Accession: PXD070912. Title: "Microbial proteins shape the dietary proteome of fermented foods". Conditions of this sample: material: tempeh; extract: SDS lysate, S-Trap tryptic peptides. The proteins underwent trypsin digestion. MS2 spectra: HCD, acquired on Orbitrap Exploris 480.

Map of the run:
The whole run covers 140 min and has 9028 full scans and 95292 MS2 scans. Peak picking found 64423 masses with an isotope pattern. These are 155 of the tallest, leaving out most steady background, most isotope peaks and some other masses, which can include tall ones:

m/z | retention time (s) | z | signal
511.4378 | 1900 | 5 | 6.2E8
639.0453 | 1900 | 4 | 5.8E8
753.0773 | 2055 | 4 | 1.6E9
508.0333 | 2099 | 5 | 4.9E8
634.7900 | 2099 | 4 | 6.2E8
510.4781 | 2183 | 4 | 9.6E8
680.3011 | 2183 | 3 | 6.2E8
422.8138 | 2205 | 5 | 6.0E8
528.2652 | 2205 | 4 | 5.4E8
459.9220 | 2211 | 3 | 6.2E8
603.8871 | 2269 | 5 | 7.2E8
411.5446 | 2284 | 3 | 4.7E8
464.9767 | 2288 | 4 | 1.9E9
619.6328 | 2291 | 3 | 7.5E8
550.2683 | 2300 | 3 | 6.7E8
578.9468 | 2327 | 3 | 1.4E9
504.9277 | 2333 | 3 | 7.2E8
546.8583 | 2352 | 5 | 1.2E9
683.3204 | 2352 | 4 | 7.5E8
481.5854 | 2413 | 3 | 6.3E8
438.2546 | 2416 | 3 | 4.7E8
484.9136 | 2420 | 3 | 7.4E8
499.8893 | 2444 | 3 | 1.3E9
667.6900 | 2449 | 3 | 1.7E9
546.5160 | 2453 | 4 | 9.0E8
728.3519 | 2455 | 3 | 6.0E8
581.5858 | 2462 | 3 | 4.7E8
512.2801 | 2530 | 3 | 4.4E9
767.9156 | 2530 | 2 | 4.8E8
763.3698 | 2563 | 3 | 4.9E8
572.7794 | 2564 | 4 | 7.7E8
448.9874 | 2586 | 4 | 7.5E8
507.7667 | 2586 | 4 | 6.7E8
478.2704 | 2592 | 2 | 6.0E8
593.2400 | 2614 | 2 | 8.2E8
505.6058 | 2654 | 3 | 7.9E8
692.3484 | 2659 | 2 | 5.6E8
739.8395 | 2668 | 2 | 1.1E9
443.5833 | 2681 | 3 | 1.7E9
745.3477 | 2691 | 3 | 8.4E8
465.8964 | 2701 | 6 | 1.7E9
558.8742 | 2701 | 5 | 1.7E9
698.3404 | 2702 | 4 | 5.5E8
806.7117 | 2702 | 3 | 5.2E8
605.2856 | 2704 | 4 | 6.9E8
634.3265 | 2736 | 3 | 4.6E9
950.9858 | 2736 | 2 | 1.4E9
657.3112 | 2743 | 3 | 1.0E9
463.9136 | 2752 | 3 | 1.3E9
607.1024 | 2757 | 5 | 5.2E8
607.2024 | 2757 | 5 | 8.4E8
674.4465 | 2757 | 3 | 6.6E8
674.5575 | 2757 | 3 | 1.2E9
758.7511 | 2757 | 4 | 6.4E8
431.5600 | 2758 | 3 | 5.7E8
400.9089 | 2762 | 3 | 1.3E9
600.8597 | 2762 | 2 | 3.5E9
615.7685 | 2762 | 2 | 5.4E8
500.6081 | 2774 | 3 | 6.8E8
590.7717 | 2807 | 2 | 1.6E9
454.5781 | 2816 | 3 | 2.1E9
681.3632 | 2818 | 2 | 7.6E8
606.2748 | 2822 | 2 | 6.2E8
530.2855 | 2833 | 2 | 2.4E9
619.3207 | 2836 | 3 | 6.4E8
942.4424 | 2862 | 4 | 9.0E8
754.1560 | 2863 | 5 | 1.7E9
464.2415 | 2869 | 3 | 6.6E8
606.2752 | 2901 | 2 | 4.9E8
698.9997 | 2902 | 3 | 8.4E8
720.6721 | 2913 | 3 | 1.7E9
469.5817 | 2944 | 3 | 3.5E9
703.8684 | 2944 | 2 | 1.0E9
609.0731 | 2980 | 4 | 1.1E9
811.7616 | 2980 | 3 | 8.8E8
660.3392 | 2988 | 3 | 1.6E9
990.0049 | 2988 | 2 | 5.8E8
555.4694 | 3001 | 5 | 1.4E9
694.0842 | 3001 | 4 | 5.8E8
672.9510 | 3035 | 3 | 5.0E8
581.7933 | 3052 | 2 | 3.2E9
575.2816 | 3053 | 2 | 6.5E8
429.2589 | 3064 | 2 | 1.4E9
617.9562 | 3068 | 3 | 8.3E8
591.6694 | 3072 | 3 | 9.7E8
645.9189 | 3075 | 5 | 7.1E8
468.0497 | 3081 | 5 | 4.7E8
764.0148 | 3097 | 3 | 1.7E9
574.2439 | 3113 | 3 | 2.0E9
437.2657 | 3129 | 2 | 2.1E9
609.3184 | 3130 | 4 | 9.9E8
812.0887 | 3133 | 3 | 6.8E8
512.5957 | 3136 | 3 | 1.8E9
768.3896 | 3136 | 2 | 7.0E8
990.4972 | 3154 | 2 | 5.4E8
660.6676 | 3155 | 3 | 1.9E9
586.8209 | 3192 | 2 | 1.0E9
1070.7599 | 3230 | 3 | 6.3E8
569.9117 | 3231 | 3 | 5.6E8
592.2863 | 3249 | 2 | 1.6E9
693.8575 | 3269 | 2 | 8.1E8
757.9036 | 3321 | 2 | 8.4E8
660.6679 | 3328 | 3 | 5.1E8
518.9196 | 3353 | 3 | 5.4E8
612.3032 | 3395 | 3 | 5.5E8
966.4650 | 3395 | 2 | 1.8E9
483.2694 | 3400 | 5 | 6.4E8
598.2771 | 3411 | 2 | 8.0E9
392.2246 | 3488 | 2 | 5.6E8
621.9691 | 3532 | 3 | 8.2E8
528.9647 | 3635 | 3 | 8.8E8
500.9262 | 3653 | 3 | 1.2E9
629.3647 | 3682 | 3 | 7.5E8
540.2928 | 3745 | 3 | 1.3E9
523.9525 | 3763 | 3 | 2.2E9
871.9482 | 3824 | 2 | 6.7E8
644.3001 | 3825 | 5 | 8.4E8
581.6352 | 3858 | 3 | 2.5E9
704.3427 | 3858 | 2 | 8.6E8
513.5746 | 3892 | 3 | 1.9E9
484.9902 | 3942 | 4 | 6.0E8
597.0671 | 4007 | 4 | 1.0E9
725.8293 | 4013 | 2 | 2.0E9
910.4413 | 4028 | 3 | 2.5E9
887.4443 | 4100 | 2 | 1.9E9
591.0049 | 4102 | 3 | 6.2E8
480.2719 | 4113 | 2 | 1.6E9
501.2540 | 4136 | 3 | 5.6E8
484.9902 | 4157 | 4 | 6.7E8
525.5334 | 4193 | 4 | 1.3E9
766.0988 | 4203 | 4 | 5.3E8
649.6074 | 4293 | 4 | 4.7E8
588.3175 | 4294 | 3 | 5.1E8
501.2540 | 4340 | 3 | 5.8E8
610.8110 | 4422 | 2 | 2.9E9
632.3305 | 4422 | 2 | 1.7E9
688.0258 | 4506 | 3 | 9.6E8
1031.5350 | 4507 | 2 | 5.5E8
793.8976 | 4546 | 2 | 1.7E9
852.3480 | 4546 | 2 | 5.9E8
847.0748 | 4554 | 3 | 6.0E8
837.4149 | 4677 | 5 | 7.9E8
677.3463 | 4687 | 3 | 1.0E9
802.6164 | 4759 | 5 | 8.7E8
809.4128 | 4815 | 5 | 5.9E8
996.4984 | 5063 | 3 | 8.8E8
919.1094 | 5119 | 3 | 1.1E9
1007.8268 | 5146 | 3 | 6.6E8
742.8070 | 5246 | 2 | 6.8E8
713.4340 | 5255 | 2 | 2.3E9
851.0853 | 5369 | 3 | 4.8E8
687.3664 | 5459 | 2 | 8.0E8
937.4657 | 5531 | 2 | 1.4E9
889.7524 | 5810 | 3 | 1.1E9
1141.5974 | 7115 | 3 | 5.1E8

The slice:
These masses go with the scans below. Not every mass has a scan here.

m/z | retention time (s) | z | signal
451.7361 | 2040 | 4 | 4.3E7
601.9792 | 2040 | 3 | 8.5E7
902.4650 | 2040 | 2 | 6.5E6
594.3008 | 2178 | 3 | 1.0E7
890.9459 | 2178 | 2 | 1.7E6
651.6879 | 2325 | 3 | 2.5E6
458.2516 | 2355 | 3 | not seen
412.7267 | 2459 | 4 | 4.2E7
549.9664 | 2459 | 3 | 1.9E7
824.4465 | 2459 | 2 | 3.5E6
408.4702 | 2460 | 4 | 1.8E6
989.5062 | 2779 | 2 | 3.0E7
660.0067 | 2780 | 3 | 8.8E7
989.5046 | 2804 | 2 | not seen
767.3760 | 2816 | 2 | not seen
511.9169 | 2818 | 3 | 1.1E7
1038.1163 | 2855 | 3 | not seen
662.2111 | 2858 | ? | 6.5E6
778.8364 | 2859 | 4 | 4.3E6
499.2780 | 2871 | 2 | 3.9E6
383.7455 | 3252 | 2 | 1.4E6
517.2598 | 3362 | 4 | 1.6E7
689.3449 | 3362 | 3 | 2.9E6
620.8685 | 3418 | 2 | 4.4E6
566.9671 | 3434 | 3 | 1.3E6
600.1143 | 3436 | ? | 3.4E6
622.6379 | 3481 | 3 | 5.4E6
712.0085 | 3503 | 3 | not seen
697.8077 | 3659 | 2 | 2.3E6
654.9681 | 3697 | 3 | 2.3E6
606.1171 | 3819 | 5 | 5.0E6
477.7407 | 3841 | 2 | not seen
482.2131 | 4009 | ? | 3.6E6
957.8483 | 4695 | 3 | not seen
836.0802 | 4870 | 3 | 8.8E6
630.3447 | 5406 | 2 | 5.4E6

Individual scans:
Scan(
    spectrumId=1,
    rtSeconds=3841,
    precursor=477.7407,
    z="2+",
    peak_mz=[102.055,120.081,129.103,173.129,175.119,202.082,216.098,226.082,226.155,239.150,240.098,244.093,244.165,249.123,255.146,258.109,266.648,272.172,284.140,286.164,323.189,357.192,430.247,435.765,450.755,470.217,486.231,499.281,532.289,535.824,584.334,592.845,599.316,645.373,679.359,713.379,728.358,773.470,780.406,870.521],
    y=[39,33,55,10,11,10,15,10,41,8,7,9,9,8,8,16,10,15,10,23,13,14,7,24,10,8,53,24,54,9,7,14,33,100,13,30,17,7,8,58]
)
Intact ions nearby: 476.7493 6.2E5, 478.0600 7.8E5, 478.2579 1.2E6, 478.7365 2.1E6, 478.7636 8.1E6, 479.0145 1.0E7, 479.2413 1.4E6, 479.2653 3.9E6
Marked peaks: 175.119: y1 +R; 272.172: y2 +P; 532.289: y4 +PY; 266.648: y4++; 679.359: y5 +F; 780.406: y6 +T; 255.146: y2-NH3; 258.109: b3-H2O; 120.081: immonium F
Top candidate: SSTFPYPR (prob. 0.99)

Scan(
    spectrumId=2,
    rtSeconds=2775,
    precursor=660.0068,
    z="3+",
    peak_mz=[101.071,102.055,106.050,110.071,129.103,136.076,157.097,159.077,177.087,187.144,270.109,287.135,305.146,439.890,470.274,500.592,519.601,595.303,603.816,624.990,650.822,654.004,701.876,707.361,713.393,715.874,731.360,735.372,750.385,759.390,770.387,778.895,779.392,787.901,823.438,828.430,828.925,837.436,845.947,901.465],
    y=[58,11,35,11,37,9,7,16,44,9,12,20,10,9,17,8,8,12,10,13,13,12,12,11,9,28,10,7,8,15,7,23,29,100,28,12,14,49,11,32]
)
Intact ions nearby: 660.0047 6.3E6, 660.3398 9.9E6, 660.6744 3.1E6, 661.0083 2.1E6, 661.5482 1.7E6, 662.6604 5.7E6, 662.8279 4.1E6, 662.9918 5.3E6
Marked peaks: 106.050: y1 +S; 177.087: y2 +A; 305.146: y3 +Q; 470.274: b4; 713.393: b6 +KD; 595.303: b10++; 715.874: b12++ +QI; 759.390: b13++ +S; 787.901: b14++ +G; 837.436: b15++ +V; 901.465: b16++ +Q; 159.077: y2-H2O; 287.135: y3-H2O; 650.822: b11-NH3++; 707.361: b12-NH3++; 750.385: b13-H2O++; 778.895: b14-H2O++; 779.392: b14-NH3++; 828.430: b15-H2O++; 828.925: b15-NH3++; 654.004: precursor-H2O+++; 129.103: int. GV-CO; 157.097: int. GV; 101.071: immonium Q; 102.055: immonium E; 136.076: immonium Y
Top candidate: AREIKDYGQQQISGVQAS (prob. 0.99)

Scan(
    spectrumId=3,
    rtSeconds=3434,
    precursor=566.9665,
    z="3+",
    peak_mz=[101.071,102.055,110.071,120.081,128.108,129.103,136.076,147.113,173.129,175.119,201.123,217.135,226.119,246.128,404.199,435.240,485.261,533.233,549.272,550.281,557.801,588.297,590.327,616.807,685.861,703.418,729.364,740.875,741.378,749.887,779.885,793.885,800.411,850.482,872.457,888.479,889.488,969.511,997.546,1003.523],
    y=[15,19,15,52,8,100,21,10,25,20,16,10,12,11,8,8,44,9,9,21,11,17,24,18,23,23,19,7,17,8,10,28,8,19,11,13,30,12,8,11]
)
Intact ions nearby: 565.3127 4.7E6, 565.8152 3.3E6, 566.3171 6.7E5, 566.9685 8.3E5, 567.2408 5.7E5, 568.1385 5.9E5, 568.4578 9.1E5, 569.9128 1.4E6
Marked peaks: 147.113: y1 +K; 590.327: y5; 850.482: y7 +FI; 997.546: y8 +F; 685.861: y12++; 749.887: y13++ +Q; 800.411: y14++ +T; 201.123: b2 +VT; 588.297: b6; 129.103: y1-H2O; 740.875: y13-H2O++; 741.378: y13-NH3++; 173.129: a2; 101.071: immonium Q; 102.055: immonium E; 120.081: immonium F
Top candidate: VTQSTANFFISEARK (prob. 0.99)

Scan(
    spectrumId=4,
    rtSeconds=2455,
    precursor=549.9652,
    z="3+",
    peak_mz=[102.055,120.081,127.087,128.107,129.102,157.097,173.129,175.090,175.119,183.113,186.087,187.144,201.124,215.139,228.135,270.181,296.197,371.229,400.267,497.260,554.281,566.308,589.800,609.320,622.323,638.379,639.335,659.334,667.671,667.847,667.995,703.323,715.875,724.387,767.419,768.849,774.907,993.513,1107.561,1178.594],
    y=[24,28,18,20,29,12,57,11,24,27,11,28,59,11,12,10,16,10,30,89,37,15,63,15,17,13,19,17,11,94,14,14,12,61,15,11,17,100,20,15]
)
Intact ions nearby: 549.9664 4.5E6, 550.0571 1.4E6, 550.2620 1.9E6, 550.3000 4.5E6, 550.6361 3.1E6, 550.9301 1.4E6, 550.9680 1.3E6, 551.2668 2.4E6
Marked peaks: 175.119: y1 +R; 400.267: y3 +PK; 638.379: y5 +TH; 767.419: y6 +E; 993.513: y8 +PE; 497.260: y8++; 1107.561: y9 +N; 554.281: y9++; 1178.594: y10 +A; 589.800: y10++; 639.335: y11++ +V; 667.847: y12++ +G; 724.387: y13++ +L; 774.907: y14++ +T; 201.124: b2 +VT; 371.229: b4 +LG; 659.334: y12-NH3++; 715.875: y13-NH3++; 183.113: b2-H2O; 296.197: b3-H2O; 173.129: a2; 129.102: int. GV-CO; 157.097: int. GV; 186.087: int. AN; 187.144: int. TL-CO; 215.139: int. TL; 228.135: int. GVA; 270.181: int. LGV; 102.055: immonium E
Top candidate: VTLGVANPEETHPKR (prob. 0.99)

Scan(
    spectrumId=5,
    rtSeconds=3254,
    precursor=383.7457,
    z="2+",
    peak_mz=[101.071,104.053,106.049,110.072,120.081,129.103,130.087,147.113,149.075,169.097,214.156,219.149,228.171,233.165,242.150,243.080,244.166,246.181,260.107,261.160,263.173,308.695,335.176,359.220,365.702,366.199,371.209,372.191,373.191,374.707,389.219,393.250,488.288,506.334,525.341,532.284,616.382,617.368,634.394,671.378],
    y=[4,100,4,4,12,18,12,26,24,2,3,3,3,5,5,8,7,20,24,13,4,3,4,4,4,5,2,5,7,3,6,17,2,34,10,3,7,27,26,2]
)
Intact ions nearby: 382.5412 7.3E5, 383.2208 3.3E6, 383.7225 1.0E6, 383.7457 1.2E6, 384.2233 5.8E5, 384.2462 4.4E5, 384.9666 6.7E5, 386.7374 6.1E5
Marked peaks: nothing assigned
Top candidate: unidentified

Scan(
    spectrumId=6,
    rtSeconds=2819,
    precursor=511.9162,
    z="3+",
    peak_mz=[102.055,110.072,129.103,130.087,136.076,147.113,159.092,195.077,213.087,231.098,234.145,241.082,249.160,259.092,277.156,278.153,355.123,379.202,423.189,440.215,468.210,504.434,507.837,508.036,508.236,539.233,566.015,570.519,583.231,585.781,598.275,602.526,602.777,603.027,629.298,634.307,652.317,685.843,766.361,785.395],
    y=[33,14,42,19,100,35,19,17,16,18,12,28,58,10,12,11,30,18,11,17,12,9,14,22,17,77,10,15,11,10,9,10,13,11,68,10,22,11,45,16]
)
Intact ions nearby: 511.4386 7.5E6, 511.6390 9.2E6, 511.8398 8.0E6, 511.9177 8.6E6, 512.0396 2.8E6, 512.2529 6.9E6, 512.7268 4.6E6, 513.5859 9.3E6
Marked peaks: 147.113: y1 +K; 234.145: y2 +S; 785.395: y6; 585.781: y10++; 629.298: y11++ +S; 685.843: y12++ +L; 277.156: b2 +YL; 129.103: y1-H2O; 130.087: y1-NH3; 249.160: a2; 102.055: immonium E; 110.072: immonium H; 136.076: immonium Y; 159.092: immonium W
Top candidate: YLSGEAQHVEWSK (prob. 0.99)

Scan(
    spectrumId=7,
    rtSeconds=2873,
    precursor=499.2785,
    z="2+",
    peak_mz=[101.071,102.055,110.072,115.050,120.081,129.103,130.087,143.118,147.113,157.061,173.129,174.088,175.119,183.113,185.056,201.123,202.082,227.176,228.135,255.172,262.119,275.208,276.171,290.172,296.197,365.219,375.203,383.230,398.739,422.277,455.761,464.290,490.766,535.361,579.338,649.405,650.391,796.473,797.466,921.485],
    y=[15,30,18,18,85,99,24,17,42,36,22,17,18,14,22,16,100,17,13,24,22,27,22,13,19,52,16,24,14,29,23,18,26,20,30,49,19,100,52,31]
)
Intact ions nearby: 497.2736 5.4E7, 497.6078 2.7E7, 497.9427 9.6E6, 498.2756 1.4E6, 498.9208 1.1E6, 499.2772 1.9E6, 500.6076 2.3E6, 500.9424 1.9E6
Marked peaks: 147.113: y1 +K; 275.208: y2 +K; 422.277: y3 +F; 535.361: y4 +I; 649.405: y5 +N; 796.473: y6 +F; 398.739: y6++; 455.761: y7++ +N; 202.082: b2 +SN; 129.103: y1-H2O; 130.087: y1-NH3; 185.056: b2-NH3; 174.088: a2; 490.766: precursor-NH3++; 228.135: int. NI; 262.119: int. NF; 276.171: int. FK; 375.203: int. FNI; 120.081: immonium F
Top candidate: SNFNIFKK (prob. 0.99)

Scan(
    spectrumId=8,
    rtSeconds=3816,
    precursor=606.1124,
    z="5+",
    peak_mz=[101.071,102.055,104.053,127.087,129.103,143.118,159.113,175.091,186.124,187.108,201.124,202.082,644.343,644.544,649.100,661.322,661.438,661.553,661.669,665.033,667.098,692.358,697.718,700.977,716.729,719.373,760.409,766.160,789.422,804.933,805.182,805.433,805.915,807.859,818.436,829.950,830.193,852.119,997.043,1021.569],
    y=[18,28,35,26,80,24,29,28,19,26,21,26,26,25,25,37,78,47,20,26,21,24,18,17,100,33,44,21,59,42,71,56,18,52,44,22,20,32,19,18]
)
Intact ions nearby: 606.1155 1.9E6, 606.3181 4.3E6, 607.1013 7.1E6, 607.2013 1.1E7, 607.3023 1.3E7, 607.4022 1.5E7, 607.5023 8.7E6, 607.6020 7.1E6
Marked peaks: 1021.569: y8; 697.718: y18+++; 716.729: y19+++ +G; 760.409: y20+++ +M; 789.422: y21+++ +S; 818.436: y22+++ +S; 852.119: y23+++ +T; 187.108: b2 +VS; 661.322: b7; 159.113: a2; 101.071: immonium Q; 102.055: immonium E; 104.053: immonium M
Top candidate: VSGTQTSSMGVEQDKGVSVKDYLVDKLR (prob. 0.90)

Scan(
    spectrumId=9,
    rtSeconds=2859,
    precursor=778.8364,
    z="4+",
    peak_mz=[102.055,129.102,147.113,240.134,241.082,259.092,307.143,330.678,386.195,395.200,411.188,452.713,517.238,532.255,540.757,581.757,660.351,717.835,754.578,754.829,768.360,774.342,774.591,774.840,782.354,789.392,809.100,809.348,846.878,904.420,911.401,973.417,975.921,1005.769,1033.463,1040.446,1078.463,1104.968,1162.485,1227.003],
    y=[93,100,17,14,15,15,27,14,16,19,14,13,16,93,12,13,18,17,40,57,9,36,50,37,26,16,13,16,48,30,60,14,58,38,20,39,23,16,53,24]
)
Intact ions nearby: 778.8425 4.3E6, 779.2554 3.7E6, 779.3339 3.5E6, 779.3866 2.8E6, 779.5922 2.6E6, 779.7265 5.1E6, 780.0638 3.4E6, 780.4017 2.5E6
Marked peaks: 147.113: y1 +K; 307.143: y2 +C[Carbamidomethyl]; 532.255: y4 +PQ; 660.351: y5 +K; 330.678: y5++; 789.392: y6 +E; 395.200: y6++; 904.420: y7 +D; 452.713: y7++; 1033.463: y8 +E; 517.238: y8++; 581.757: y9++ +E; 973.417: y23+++; 1005.769: y24+++ +P; 754.578: y24++++; 411.188: b4; 540.757: b9++; 717.835: b12++ +PQE; 782.354: b13++ +E; 846.878: b14++ +E; 911.401: b15++ +E; 975.921: b16++ +E; 1040.446: b17++ +E; 1104.968: b18++ +E; 1227.003: b20++ +DE; 129.102: y1-H2O; 386.195: y6-H2O++; 774.342: precursor-H2O++++; 241.082: int. EE-H2O; 259.092: int. EE; 102.055: immonium E; 754.829: y24++++ isotope; 774.591: precursor-H2O++++ isotope; 774.840: precursor-H2O++++ 2nd isotope
Top candidate: PPTDEQQQRPQEEEEEEEDEKPQC[Carbamidomethyl]K (prob. 0.99)

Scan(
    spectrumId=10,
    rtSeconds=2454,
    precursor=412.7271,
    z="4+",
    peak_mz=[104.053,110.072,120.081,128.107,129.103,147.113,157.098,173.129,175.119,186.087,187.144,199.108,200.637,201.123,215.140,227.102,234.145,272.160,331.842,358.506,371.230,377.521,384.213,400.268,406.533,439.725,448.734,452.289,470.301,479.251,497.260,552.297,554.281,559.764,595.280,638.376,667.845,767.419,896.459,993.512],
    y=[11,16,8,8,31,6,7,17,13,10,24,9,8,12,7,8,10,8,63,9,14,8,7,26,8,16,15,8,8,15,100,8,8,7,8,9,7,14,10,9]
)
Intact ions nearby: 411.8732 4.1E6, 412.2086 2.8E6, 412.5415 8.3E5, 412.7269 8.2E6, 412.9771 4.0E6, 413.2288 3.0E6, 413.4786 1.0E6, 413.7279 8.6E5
Same neutral mass as scan 4, at another charge and at about the same time. The peaks in common include that scan's y1, y3, y5, y6, y8, y8++, y9++ and y12++.
Marked peaks: 175.119: y1 +R; 400.268: y3 +PK; 200.637: y3++; 638.376: y5 +TH; 767.419: y6 +E; 384.213: y6++; 896.459: y7 +E; 448.734: y7++; 993.512: y8 +P; 497.260: y8++; 331.842: y8+++; 554.281: y9++ +N; 667.845: y12++ +GVA; 201.123: b2 +VT; 371.230: b4 +LG; 470.301: b5 +V; 439.725: y7-H2O++; 452.289: b5-H2O; 173.129: a2; 129.103: int. GV-CO; 157.098: int. GV; 186.087: int. AN; 187.144: int. TL-CO; 199.108: int. PE-CO; 215.140: int. TL; 227.102: int. PE; 272.160: int. TLG; 110.072: immonium H
Top candidate: VTLGVANPEETHPKR (prob. 0.99)

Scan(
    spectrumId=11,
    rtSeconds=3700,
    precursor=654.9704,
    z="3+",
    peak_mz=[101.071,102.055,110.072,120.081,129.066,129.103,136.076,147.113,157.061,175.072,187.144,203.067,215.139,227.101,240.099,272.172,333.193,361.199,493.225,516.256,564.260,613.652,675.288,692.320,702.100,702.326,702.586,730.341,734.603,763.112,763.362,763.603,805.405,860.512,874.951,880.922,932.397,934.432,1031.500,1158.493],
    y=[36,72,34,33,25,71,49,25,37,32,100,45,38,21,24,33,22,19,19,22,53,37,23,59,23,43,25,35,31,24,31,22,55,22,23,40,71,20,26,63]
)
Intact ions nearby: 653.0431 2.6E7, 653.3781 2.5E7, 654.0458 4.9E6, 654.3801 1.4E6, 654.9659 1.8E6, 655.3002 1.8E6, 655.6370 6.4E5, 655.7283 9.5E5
Marked peaks: 147.113: y1 +K; 333.193: y2 +W; 493.225: y3 +C[Carbamidomethyl]; 564.260: y4 +A; 692.320: y5 +Q; 805.405: y6 +L; 1031.500: y8 +PE; 516.256: y8++; 880.922: y14++; 203.067: b2 +SD; 932.397: b8; 1158.493: b10 +PE; 129.103: y1-H2O; 675.288: y5-NH3; 175.072: a2; 101.071: immonium Q; 102.055: immonium E
Top candidate: SDDTLREDPELQAC[Carbamidomethyl]WK (prob. 0.99)

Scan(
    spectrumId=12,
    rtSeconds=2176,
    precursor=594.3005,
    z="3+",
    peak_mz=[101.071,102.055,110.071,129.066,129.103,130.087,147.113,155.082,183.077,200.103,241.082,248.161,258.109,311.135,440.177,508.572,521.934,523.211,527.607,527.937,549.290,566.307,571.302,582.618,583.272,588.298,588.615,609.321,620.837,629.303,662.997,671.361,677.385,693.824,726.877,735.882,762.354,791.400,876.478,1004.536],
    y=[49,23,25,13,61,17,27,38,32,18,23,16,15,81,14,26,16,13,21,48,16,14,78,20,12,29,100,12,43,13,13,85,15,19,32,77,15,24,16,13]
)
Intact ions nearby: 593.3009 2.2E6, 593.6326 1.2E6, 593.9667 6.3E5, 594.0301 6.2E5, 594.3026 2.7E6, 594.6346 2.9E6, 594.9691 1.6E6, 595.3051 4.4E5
Marked peaks: 147.113: y1 +K; 248.161: y2 +T; 549.290: y5 +ETA; 677.385: y6 +K; 876.478: y8 +AQ; 1004.536: y9 +Q; 571.302: y10++ +H; 620.837: y11++ +V; 671.361: y12++ +T; 735.882: y13++ +E; 183.077: b2 +[Gln->pyro-Glu]-QA; 311.135: b3 +Q; 440.177: b4 +E; 129.103: y1-H2O; 130.087: y1-NH3; 726.877: y13-H2O++; 791.400: y14-NH3++; 523.211: b5-H2O; 155.082: a2; 588.298: precursor-H2O+++; 200.103: int. AQ; 258.109: int. QE; 101.071: immonium Q; 102.055: immonium E; 110.071: immonium H
Top candidate: [Gln->pyro-Glu]-QAQETVHQAQKETATK (prob. 0.99)

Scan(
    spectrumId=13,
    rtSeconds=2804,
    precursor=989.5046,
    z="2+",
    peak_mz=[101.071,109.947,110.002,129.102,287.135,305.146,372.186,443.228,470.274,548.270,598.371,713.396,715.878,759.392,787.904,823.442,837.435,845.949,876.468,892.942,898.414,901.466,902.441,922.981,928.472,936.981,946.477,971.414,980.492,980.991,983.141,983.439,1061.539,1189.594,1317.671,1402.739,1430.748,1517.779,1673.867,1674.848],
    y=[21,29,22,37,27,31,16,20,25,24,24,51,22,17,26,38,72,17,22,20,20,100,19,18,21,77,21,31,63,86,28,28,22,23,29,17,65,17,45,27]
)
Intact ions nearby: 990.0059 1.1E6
Same neutral mass as scan 2, in a different charge state and at about the same time. Shared peaks include scan 2's b4, b6, b12++, b13++, b14++, b15++, b16++ and y3.
Marked peaks: 305.146: y3 +QAS; 548.270: y6 +SGV; 470.274: b4; 598.371: b5 +K; 713.396: b6 +D; 876.468: b7 +Y; 1061.539: b9 +GQ; 1189.594: b10 +Q; 1317.671: b11 +Q; 1430.748: b12 +I; 715.878: b12++; 1517.779: b13 +S; 759.392: b13++; 787.904: b14++ +G; 1673.867: b15 +V; 837.435: b15++; 901.466: b16++ +Q; 936.981: b17++ +A; 287.135: y3-H2O; 443.228: y5-H2O; 892.942: b16-NH3++; 928.472: b17-NH3++; 980.492: precursor-H2O++; 980.991: precursor-NH3++; 372.186: int. SGVQ; 101.071: immonium Q
Top candidate: AREIKDYGQQQISGVQAS (prob. 0.99)

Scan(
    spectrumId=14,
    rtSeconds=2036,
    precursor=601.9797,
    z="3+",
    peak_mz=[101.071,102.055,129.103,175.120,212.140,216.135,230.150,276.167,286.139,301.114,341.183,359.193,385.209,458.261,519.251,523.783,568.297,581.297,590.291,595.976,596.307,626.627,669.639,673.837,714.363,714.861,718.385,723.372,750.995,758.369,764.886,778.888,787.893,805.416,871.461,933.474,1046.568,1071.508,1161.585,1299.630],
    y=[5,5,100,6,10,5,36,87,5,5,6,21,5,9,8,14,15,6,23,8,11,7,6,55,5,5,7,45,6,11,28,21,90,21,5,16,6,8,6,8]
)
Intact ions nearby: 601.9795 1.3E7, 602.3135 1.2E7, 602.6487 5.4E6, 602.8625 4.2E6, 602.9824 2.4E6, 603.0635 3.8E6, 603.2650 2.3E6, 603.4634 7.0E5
Marked peaks: 175.120: y1 +R; 276.167: y2 +T; 519.251: y4 +QD; 590.291: y5 +A; 718.385: y6 +K; 805.416: y7 +S; 933.474: y8 +Q; 1046.568: y9 +I; 523.783: y9++; 1161.585: y10 +D; 581.297: y10++; 673.837: y12++ +GQ; 723.372: y13++ +V; 787.893: y14++ +E; 568.297: y15+++ +K; 230.150: b2 +TK; 359.193: b3 +E; 458.261: b4 +V; 758.369: b7 +GQD; 871.461: b8 +I; 764.886: b14++; 714.363: y13-H2O++; 714.861: y13-NH3++; 778.888: y14-H2O++; 212.140: b2-H2O; 341.183: b3-H2O; 595.976: precursor-H2O+++; 596.307: precursor-NH3+++; 216.135: int. SK; 286.139: int. EVG; 301.114: int. GQD; 101.071: immonium Q; 102.055: immonium E
Top candidate: TKEVGQDIQSKAQDTR (prob. 0.99)

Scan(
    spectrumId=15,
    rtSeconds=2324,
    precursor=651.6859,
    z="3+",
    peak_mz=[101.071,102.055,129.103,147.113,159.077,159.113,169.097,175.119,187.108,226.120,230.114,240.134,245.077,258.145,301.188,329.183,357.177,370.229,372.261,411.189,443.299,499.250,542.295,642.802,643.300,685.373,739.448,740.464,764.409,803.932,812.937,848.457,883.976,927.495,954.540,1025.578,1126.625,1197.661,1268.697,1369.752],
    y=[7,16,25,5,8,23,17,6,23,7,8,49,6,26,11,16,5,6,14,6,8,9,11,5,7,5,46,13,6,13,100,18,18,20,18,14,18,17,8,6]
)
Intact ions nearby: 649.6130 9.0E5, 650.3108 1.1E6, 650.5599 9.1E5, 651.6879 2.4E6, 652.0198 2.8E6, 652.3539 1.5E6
Marked peaks: 147.113: y1 +K; 372.261: y3 +PK; 443.299: y4 +A; 739.448: y7 +PAQ; 370.229: y7++; 954.540: y9 +SQ; 1025.578: y10 +A; 1126.625: y11 +T; 1197.661: y12 +A; 1268.697: y13 +A; 1369.752: y14 +T; 685.373: y14++; 764.409: y16++ +SA; 812.937: y17++ +P; 848.457: y18++ +A; 883.976: y19++ +A; 927.495: y20++ +S; 187.108: b2 +VS; 258.145: b3 +A; 329.183: b4 +A; 129.103: y1-H2O; 803.932: y17-H2O++; 169.097: b2-H2O; 240.134: b3-H2O; 159.113: a2; 301.188: a4; 159.077: int. SA; 226.120: int. QP; 230.114: int. SAA; 357.177: int. PSAT; 499.250: int. PSATAA; 101.071: immonium Q
Top candidate: VSAAPSATAATASQPAQAPKK (prob. 0.99)

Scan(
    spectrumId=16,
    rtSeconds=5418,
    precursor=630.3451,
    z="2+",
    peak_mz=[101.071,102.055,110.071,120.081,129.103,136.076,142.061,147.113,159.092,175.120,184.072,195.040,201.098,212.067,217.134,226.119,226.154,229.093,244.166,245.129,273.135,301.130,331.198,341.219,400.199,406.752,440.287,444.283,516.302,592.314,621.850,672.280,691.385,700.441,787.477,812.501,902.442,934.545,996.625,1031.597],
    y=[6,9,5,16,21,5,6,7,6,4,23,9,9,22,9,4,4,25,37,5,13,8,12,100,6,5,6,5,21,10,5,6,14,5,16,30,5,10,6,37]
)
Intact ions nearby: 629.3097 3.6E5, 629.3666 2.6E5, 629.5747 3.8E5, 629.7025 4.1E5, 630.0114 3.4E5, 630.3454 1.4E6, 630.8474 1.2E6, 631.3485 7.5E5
Marked peaks: 147.113: y1 +K; 244.166: y2 +P; 341.219: y3 +P; 440.287: y4 +V; 700.441: y6 +FL; 787.477: y7 +S; 934.545: y8 +F; 1031.597: y9 +P; 516.302: y9++; 229.093: b2 +NN; 129.103: y1-H2O; 226.154: y2-H2O; 212.067: b2-NH3; 902.442: b8-NH3; 201.098: a2; 217.134: int. PF-CO; 245.129: int. PF; 592.314: int. PFSFL; 691.385: int. PFSFLV; 120.081: immonium F
Top candidate: NNPFSFLVPPK (prob. 0.99)

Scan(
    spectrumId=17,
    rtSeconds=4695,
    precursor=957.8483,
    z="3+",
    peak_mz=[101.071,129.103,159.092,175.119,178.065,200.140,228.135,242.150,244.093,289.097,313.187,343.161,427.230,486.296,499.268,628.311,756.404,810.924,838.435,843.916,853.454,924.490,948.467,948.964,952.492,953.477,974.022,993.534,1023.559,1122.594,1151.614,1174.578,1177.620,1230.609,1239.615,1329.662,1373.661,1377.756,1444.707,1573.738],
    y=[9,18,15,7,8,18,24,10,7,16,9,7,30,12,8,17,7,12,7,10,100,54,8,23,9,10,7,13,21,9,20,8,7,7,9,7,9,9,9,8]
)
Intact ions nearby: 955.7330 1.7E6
Marked peaks: 175.119: y1 +R; 756.404: y7; 853.454: y8 +P; 427.230: y8++; 924.490: y9 +A; 1023.559: y10 +V; 1151.614: y11 +Q; 242.150: b3 +AAV; 313.187: b4 +A; 499.268: b5 +W; 628.311: b6 +E; 1377.756: b13; 810.924: b15++ +QD; 974.022: b18++ +VQV; 838.435: y16-H2O++; 200.140: int. VQ-CO; 228.135: int. VQ; 244.093: int. QD; 343.161: int. VQD; 101.071: immonium Q; 159.092: immonium W
Top candidate: AAVAWEPNKPLTVQDVQVAPPQAGEVR as its M+1 isotope (prob. 0.90)

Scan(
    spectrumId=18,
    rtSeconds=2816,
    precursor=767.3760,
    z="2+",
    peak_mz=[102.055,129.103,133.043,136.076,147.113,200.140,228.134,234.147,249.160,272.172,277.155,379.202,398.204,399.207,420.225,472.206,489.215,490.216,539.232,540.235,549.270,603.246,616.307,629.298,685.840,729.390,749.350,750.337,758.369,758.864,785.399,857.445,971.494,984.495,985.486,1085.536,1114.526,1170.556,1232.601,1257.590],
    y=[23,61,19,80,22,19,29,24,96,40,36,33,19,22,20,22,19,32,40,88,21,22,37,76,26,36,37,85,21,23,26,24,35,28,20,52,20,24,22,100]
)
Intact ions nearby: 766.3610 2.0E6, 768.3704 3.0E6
The same neutral mass as scan 6, in a different charge state and at about the same time. The peaks in common include scan 6's b2, y1, y2, y6, y11++ and y12++.
Marked peaks: 147.113: y1 +K; 234.147: y2 +S; 420.225: y3 +W; 549.270: y4 +E; 785.399: y6 +HV; 984.495: y8 +AQ; 1170.556: y10 +GE; 1257.590: y11 +S; 629.298: y11++; 685.840: y12++ +L; 277.155: b2 +YL; 749.350: b7; 985.486: b9 +HV; 1114.526: b10 +E; 129.103: y1-H2O; 249.160: a2; 758.369: precursor-H2O++; 758.864: precursor-NH3++; 102.055: immonium E; 136.076: immonium Y
Top candidate: YLSGEAQHVEWSK (prob. 0.99)

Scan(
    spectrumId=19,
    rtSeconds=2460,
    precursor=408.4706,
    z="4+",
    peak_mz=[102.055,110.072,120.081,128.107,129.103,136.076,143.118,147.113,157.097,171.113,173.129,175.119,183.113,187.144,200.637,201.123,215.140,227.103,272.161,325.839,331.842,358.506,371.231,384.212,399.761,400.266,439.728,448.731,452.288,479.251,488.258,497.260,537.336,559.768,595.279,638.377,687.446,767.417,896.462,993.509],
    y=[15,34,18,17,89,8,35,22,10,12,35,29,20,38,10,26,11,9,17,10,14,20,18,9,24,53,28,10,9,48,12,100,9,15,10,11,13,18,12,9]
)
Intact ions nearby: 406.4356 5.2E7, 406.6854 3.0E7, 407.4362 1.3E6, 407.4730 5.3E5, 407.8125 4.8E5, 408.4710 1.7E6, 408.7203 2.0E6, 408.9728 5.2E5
Relative to scan 4, this peptide measures about 17.02 Da lighter. The peaks in common include that scan's b2, b4, y1, y3, y5, y6, y8 and y8++.
Marked peaks: 175.119: y1 +R; 400.266: y3 +PK; 200.637: y3++; 638.377: y5 +TH; 767.417: y6 +E; 384.212: y6++; 896.462: y7 +E; 448.731: y7++; 993.509: y8 +P; 497.260: y8++; 331.842: y8+++; 201.123: b2 +VT; 371.231: b4 +LG; 439.728: y7-H2O++; 488.258: y8-H2O++; 183.113: b2-H2O; 452.288: b5-H2O; 173.129: a2; 129.103: int. GV-CO; 143.118: int. LG-CO; 157.097: int. GV; 171.113: int. LG; 187.144: int. TL-CO; 215.140: int. TL; 227.103: int. PE; 272.161: int. TLG; 102.055: immonium E; 110.072: immonium H
Top candidate: VTLGVAN[Ammonia-loss]PEETHPKR (prob. 0.70)

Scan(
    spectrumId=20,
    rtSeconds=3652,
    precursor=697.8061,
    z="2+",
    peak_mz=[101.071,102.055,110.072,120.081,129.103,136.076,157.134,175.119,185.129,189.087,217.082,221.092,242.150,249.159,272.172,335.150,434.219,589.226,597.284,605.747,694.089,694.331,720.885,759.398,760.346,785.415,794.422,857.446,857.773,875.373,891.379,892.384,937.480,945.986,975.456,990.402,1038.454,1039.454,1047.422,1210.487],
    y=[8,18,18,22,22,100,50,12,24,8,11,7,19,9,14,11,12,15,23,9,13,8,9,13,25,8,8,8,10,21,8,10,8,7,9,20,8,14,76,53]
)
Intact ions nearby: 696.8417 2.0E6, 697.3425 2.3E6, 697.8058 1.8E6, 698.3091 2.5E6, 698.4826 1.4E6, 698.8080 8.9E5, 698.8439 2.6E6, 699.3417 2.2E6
Marked peaks: 175.119: y1 +R; 335.150: y2 +C[Carbamidomethyl]; 434.219: y3 +V; 597.284: y4 +Y; 760.346: y5 +Y; 875.373: y6 +D; 990.402: y7 +D; 1047.422: y8 +G; 1210.487: y9 +Y; 605.747: y9++; 185.129: b2 +AL; 157.134: a2; 221.092: int. YG; 136.076: immonium Y
Top candidate: ALYGDDYYVC[Carbamidomethyl]R (prob. 0.99)

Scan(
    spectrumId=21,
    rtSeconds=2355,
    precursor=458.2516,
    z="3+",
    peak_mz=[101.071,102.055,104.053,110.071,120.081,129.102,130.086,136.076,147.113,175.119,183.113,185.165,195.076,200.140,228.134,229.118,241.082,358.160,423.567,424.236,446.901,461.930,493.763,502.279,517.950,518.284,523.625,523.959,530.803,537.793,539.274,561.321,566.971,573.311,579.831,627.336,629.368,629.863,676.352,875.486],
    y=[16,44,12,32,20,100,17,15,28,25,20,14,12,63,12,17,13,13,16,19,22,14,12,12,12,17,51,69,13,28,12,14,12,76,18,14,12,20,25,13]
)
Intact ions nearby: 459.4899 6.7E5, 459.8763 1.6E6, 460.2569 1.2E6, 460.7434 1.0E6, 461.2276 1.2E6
Marked peaks: 147.113: y1 +K; 561.321: y5; 676.352: y6 +D; 875.486: y8 +AK; 502.279: y9++ +Q; 537.793: y10++ +A; 573.311: y11++ +A; 228.134: b2 +NL; 129.102: y1-H2O; 130.086: y1-NH3; 493.763: y9-NH3++; 200.140: a2; 101.071: immonium Q; 102.055: immonium E
Top candidate: NLAAQAKDATLEK (prob. 0.99)

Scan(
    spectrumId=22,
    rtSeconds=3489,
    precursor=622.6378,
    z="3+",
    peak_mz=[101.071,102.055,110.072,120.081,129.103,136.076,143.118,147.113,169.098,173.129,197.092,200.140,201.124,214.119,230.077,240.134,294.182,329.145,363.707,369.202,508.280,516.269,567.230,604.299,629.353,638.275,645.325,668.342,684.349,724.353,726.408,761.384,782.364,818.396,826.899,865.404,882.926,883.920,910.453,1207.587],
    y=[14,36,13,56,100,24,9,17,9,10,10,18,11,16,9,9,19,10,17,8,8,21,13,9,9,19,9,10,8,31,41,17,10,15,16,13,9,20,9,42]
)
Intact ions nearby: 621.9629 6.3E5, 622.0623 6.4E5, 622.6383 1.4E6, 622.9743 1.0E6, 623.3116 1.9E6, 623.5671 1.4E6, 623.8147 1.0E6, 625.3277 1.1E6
Marked peaks: 147.113: y1 +K; 294.182: y2 +F; 508.280: y4 +VD; 724.353: y6 +TD; 910.453: y8 +SV; 1207.587: y11 +PEA; 604.299: y11++; 668.342: y12++ +K; 826.899: y15++ +DMA; 883.920: y16++ +N; 214.119: b2 +VN; 329.145: b3 +D; 129.103: y1-H2O; 197.092: b2-NH3; 102.055: immonium E; 120.081: immonium F
Top candidate: VNDMAKPEASVTDVDFK (prob. 0.99)

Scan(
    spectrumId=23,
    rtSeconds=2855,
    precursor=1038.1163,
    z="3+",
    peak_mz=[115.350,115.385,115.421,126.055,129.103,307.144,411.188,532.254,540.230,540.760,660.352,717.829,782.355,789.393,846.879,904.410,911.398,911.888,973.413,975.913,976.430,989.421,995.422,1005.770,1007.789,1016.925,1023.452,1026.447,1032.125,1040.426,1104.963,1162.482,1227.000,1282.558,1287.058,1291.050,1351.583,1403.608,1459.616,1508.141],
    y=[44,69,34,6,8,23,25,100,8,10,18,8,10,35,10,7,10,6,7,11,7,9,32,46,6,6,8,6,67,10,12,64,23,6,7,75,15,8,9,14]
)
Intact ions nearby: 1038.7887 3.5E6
Same neutral mass as scan 9, at another charge and at about the same time. Shared peaks include that scan's b20++, y2, y4, y5, y6, y7, y23+++ and y24+++.
Marked peaks: 307.144: y2 +C[Carbamidomethyl]K; 532.254: y4 +PQ; 660.352: y5 +K; 789.393: y6 +E; 904.410: y7 +D; 1016.925: y16++; 1287.058: y20++; 1351.583: y21++ +E; 1459.616: y23++ +TD; 973.413: y23+++; 1508.141: y24++ +P; 1005.770: y24+++; 411.188: b4; 540.230: b5 +E; 540.760: b9++; 717.829: b12++ +PQE; 782.355: b13++ +E; 846.879: b14++ +E; 911.398: b15++ +E; 975.913: b16++ +E; 1040.426: b17++ +E; 1104.963: b18++ +E; 1227.000: b20++ +DE; 1291.050: b21++ +K; 1403.608: b23++ +PQ; 129.103: y1-H2O; 1032.125: precursor-H2O+++
Top candidate: PPTDEQQQRPQEEEEEEEDEKPQC[Carbamidomethyl]K (prob. 0.99)

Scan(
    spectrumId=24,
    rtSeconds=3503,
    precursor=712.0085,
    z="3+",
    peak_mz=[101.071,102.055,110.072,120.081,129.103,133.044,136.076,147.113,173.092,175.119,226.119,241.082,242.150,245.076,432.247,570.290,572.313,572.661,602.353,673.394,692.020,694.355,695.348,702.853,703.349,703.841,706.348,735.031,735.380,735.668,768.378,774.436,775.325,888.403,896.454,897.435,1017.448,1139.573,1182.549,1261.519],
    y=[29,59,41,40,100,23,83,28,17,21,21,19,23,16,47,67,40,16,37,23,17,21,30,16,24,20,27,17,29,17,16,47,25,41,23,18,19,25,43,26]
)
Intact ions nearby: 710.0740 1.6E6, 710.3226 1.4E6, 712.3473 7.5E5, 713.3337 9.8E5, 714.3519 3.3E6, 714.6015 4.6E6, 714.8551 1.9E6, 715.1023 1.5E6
Marked peaks: 147.113: y1 +K; 432.247: y4 +PST; 602.353: y6 +GL; 673.394: y7 +A; 774.436: y8 +T; 775.325: b7; 888.403: b8 +I; 1017.448: b9 +E; 1261.519: b11 +ED; 129.103: y1-H2O; 242.150: int. AGL; 102.055: immonium E; 133.044: immonium C(cam)
Top candidate: RGTNEC[Carbamidomethyl]GIEEDVTAGLPSTK (prob. 0.90)

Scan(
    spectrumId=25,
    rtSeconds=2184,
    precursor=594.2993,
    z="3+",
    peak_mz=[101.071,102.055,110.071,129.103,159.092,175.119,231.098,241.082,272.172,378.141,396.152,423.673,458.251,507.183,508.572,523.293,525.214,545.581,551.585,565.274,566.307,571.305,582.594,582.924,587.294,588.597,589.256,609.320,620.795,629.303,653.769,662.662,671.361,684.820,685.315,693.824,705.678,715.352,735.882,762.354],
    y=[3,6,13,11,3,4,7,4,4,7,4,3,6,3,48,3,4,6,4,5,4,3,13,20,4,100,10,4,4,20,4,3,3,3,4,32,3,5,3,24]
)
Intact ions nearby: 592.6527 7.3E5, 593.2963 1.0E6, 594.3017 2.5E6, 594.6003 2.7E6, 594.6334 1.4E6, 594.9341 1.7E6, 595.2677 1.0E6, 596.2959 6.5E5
Marked peaks: 571.305: y10++; 671.361: y12++ +TV; 735.882: y13++ +E; 129.103: y1-H2O; 101.071: immonium Q; 102.055: immonium E; 110.071: immonium H
Top candidate: Q[Ammonia-loss]AQETVHQAQKETATK (prob. 0.20); or QAQ[Ammonia-loss]ETVHQAQKETATK (prob. 0.20)

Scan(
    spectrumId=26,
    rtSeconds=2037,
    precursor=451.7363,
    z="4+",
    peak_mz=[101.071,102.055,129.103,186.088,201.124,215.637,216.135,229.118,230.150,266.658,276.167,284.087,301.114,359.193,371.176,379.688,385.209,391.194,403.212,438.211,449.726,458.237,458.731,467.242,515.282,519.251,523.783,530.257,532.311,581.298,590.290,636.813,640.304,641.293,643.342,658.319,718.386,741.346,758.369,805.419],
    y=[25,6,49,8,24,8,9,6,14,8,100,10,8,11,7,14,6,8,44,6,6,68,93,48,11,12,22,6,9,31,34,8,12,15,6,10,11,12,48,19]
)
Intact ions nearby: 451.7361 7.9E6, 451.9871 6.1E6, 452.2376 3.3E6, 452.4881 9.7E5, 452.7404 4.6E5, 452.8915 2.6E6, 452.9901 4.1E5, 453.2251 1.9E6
Same neutral mass as scan 14, in a different charge state and at about the same time. Recurring here: that scan's b7, y2, y4, y5, y6, y7, y9++ and y10++.
Marked peaks: 276.167: y2 +TR; 391.194: y3 +D; 519.251: y4 +Q; 590.290: y5 +A; 718.386: y6 +K; 805.419: y7 +S; 403.212: y7++; 467.242: y8++ +Q; 523.783: y9++ +I; 581.298: y10++ +D; 230.150: b2 +TK; 359.193: b3 +E; 515.282: b5 +VG; 643.342: b6 +Q; 758.369: b7 +D; 379.688: b7++; 458.237: y8-H2O++; 458.731: y8-NH3++; 636.813: y11-NH3++; 741.346: b7-NH3; 371.176: b7-NH3++; 186.088: int. GQ; 201.124: int. EV-CO; 216.135: int. SK; 229.118: int. EV; 301.114: int. GQD; 101.071: immonium Q; 102.055: immonium E
Top candidate: TKEVGQDIQSKAQDTR (prob. 0.99)

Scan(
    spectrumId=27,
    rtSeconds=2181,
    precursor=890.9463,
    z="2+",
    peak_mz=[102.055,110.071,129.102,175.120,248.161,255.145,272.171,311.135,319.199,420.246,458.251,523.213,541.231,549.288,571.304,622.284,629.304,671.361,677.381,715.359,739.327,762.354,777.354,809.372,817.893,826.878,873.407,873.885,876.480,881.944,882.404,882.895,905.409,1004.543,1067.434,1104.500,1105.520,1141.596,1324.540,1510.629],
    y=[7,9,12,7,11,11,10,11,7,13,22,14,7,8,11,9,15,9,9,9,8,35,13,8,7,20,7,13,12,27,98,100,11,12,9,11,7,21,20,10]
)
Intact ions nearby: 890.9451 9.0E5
The same neutral mass as scan 12, in a different charge state and at about the same time. Shared peaks include scan 12's b3, y2, y5, y6, y8, y9, y10++ and y12++.
Marked peaks: 248.161: y2 +TK; 319.199: y3 +A; 420.246: y4 +T; 549.288: y5 +E; 677.381: y6 +K; 876.480: y8 +AQ; 1004.543: y9 +Q; 1141.596: y10 +H; 571.304: y10++; 671.361: y12++ +TV; 311.135: b3 +[Gln->pyro-Glu]-QAQ; 541.231: b5 +ET; 777.354: b7 +VH; 905.409: b8 +Q; 1104.500: b10 +AQ; 817.893: b15++; 129.102: y1-H2O; 523.213: b5-H2O; 622.284: b6-H2O; 809.372: b15-NH3++; 881.944: precursor-H2O++; 102.055: immonium E; 110.071: immonium H
Top candidate: [Gln->pyro-Glu]-QAQETVHQAQKETATK (prob. 0.99)

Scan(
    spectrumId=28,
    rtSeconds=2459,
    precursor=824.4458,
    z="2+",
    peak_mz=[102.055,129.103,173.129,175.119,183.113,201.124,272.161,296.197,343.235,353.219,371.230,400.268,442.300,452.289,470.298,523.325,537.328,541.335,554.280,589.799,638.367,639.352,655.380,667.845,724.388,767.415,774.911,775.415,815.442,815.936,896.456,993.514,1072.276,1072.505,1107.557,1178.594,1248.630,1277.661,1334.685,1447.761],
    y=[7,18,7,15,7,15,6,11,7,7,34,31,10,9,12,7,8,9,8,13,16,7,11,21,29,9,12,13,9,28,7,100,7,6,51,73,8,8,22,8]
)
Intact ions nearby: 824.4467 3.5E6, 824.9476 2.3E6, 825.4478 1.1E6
The same neutral mass as scan 10, at another charge and at about the same time. Shared peaks include that scan's b5, y1, y3, y6, y7, y8, y9++ and y12++.
Marked peaks: 175.119: y1 +R; 400.268: y3 +PK; 537.328: y4 +H; 767.415: y6 +ET; 896.456: y7 +E; 993.514: y8 +P; 1107.557: y9 +N; 554.280: y9++; 1178.594: y10 +A; 589.799: y10++; 1277.661: y11 +V; 1334.685: y12 +G; 667.845: y12++; 1447.761: y13 +L; 724.388: y13++; 774.911: y14++ +T; 201.124: b2 +VT; 371.230: b4 +LG; 470.298: b5 +V; 541.335: b6 +A; 655.380: b7 +N; 1248.630: b12; 183.113: b2-H2O; 296.197: b3-H2O; 353.219: b4-H2O; 452.289: b5-H2O; 523.325: b6-H2O; 173.129: a2; 343.235: a4; 442.300: a5; 815.442: precursor-H2O++; 815.936: precursor-NH3++; 272.161: int. TLG; 102.055: immonium E; 775.415: y14++ isotope
Top candidate: VTLGVANPEETHPKR (prob. 0.99)

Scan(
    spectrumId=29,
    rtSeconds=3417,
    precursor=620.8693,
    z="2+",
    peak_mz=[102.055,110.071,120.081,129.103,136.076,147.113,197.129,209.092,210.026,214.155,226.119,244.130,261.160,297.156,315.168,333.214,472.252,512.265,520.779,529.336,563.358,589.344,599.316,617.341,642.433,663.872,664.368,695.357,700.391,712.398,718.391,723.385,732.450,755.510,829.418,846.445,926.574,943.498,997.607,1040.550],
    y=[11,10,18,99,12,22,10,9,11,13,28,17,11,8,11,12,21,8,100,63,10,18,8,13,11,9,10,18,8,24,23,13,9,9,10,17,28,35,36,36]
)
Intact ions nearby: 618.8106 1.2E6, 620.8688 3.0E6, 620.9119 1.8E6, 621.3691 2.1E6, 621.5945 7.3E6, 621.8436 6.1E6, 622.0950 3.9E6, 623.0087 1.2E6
Marked peaks: 147.113: y1 +K; 333.214: y3 +SV; 529.336: y5 +PV; 755.510: y7 +LI; 926.574: y9 +GN; 997.607: y10 +A; 563.358: y11++ +K; 244.130: b2 +DK; 315.168: b3 +A; 599.316: b6 +GNL; 712.398: b7 +I; 129.103: y1-H2O; 226.119: b2-H2O; 297.156: b3-H2O
Top candidate: DKAGNLIPVSVK (prob. 0.99)

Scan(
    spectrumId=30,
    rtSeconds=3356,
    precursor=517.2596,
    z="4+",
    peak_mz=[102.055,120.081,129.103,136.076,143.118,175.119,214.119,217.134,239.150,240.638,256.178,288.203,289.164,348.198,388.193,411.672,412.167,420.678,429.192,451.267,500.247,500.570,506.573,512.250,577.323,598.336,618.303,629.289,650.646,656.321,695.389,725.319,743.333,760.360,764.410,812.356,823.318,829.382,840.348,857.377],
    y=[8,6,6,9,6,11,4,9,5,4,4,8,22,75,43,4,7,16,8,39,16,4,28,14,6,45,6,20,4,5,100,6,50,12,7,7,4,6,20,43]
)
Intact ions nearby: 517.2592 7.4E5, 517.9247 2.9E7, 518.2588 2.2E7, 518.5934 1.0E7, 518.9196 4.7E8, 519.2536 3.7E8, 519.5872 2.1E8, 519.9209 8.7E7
Marked peaks: 175.119: y1 +R; 240.638: y4++ +HAP; 577.323: y5 +P; 289.164: y5++; 618.303: y15+++; 656.321: y16+++ +N; 214.119: b2 +VN; 102.055: immonium E; 136.076: immonium Y
Top candidate: VNLERPMYLEEDPHAPR (prob. 0.90)
Another precursor seems to contribute: VREDENNPFYLR (3+), giving 256.178: b2; 288.203: y2; 451.267: y3; 500.247: b4; 598.336: y4; 629.289: b5; 695.389: y5; 743.333: b6; 857.377: b7

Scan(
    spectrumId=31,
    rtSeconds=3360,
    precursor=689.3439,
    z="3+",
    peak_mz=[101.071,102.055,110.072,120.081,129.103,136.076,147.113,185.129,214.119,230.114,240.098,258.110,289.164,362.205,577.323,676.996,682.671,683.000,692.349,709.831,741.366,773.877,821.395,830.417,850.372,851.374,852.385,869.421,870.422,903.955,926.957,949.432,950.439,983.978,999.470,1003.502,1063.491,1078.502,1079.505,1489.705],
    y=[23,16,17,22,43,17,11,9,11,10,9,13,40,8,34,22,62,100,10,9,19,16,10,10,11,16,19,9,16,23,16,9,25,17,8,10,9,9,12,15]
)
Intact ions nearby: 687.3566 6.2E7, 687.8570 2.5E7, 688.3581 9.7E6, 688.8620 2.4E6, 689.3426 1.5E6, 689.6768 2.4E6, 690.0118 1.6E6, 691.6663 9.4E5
Same neutral mass as scan 30, in a different charge state and at about the same time. The peaks in common include scan 30's b2, y5 and y5++.
Marked peaks: 577.323: y5; 289.164: y5++; 692.349: y6 +D; 821.395: y7 +E; 950.439: y8 +E; 870.422: y14++; 926.957: y15++ +L; 983.978: y16++ +N; 214.119: b2 +VN; 1003.502: b8; 1489.705: b12; 102.055: immonium E; 110.072: immonium H; 136.076: immonium Y
Top candidate: VNLERPMYLEEDPHAPR (prob. 0.99)

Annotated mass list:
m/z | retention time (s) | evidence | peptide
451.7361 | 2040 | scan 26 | TKEVGQDIQSKAQDTR
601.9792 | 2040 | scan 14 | TKEVGQDIQSKAQDTR
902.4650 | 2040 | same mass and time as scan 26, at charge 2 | TKEVGQDIQSKAQDTR
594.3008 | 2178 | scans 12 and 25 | [Gln->pyro-Glu]-QAQETVHQAQKETATK
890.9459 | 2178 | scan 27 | [Gln->pyro-Glu]-QAQETVHQAQKETATK
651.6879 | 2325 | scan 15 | VSAAPSATAATASQPAQAPKK
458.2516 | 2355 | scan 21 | NLAAQAKDATLEK
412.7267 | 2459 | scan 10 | VTLGVANPEETHPKR
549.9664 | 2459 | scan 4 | VTLGVANPEETHPKR
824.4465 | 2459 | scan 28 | VTLGVANPEETHPKR
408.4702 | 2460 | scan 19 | VTLGVAN[Ammonia-loss]PEETHPKR (uncertain)
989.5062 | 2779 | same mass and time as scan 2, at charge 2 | AREIKDYGQQQISGVQAS
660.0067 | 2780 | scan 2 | AREIKDYGQQQISGVQAS
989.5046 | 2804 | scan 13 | AREIKDYGQQQISGVQAS
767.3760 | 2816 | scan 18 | YLSGEAQHVEWSK
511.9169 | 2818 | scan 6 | YLSGEAQHVEWSK
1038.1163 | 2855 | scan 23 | PPTDEQQQRPQEEEEEEEDEKPQC[Carbamidomethyl]K
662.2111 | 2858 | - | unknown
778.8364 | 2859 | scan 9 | PPTDEQQQRPQEEEEEEEDEKPQC[Carbamidomethyl]K
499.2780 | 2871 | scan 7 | SNFNIFKK
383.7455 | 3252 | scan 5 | unknown
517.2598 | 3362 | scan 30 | VNLERPMYLEEDPHAPR
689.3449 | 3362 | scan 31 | VNLERPMYLEEDPHAPR
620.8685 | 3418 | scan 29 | DKAGNLIPVSVK
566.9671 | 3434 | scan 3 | VTQSTANFFISEARK
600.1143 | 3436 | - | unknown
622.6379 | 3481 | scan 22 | VNDMAKPEASVTDVDFK
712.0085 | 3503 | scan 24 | RGTNEC[Carbamidomethyl]GIEEDVTAGLPSTK
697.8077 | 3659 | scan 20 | ALYGDDYYVC[Carbamidomethyl]R
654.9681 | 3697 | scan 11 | SDDTLREDPELQAC[Carbamidomethyl]WK
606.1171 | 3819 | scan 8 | VSGTQTSSMGVEQDKGVSVKDYLVDKLR
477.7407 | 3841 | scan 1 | SSTFPYPR
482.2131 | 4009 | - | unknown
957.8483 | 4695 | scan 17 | AAVAWEPNKPLTVQDVQVAPPQAGEVR as its M+1 isotope
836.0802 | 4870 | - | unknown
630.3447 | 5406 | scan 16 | NNPFSFLVPPK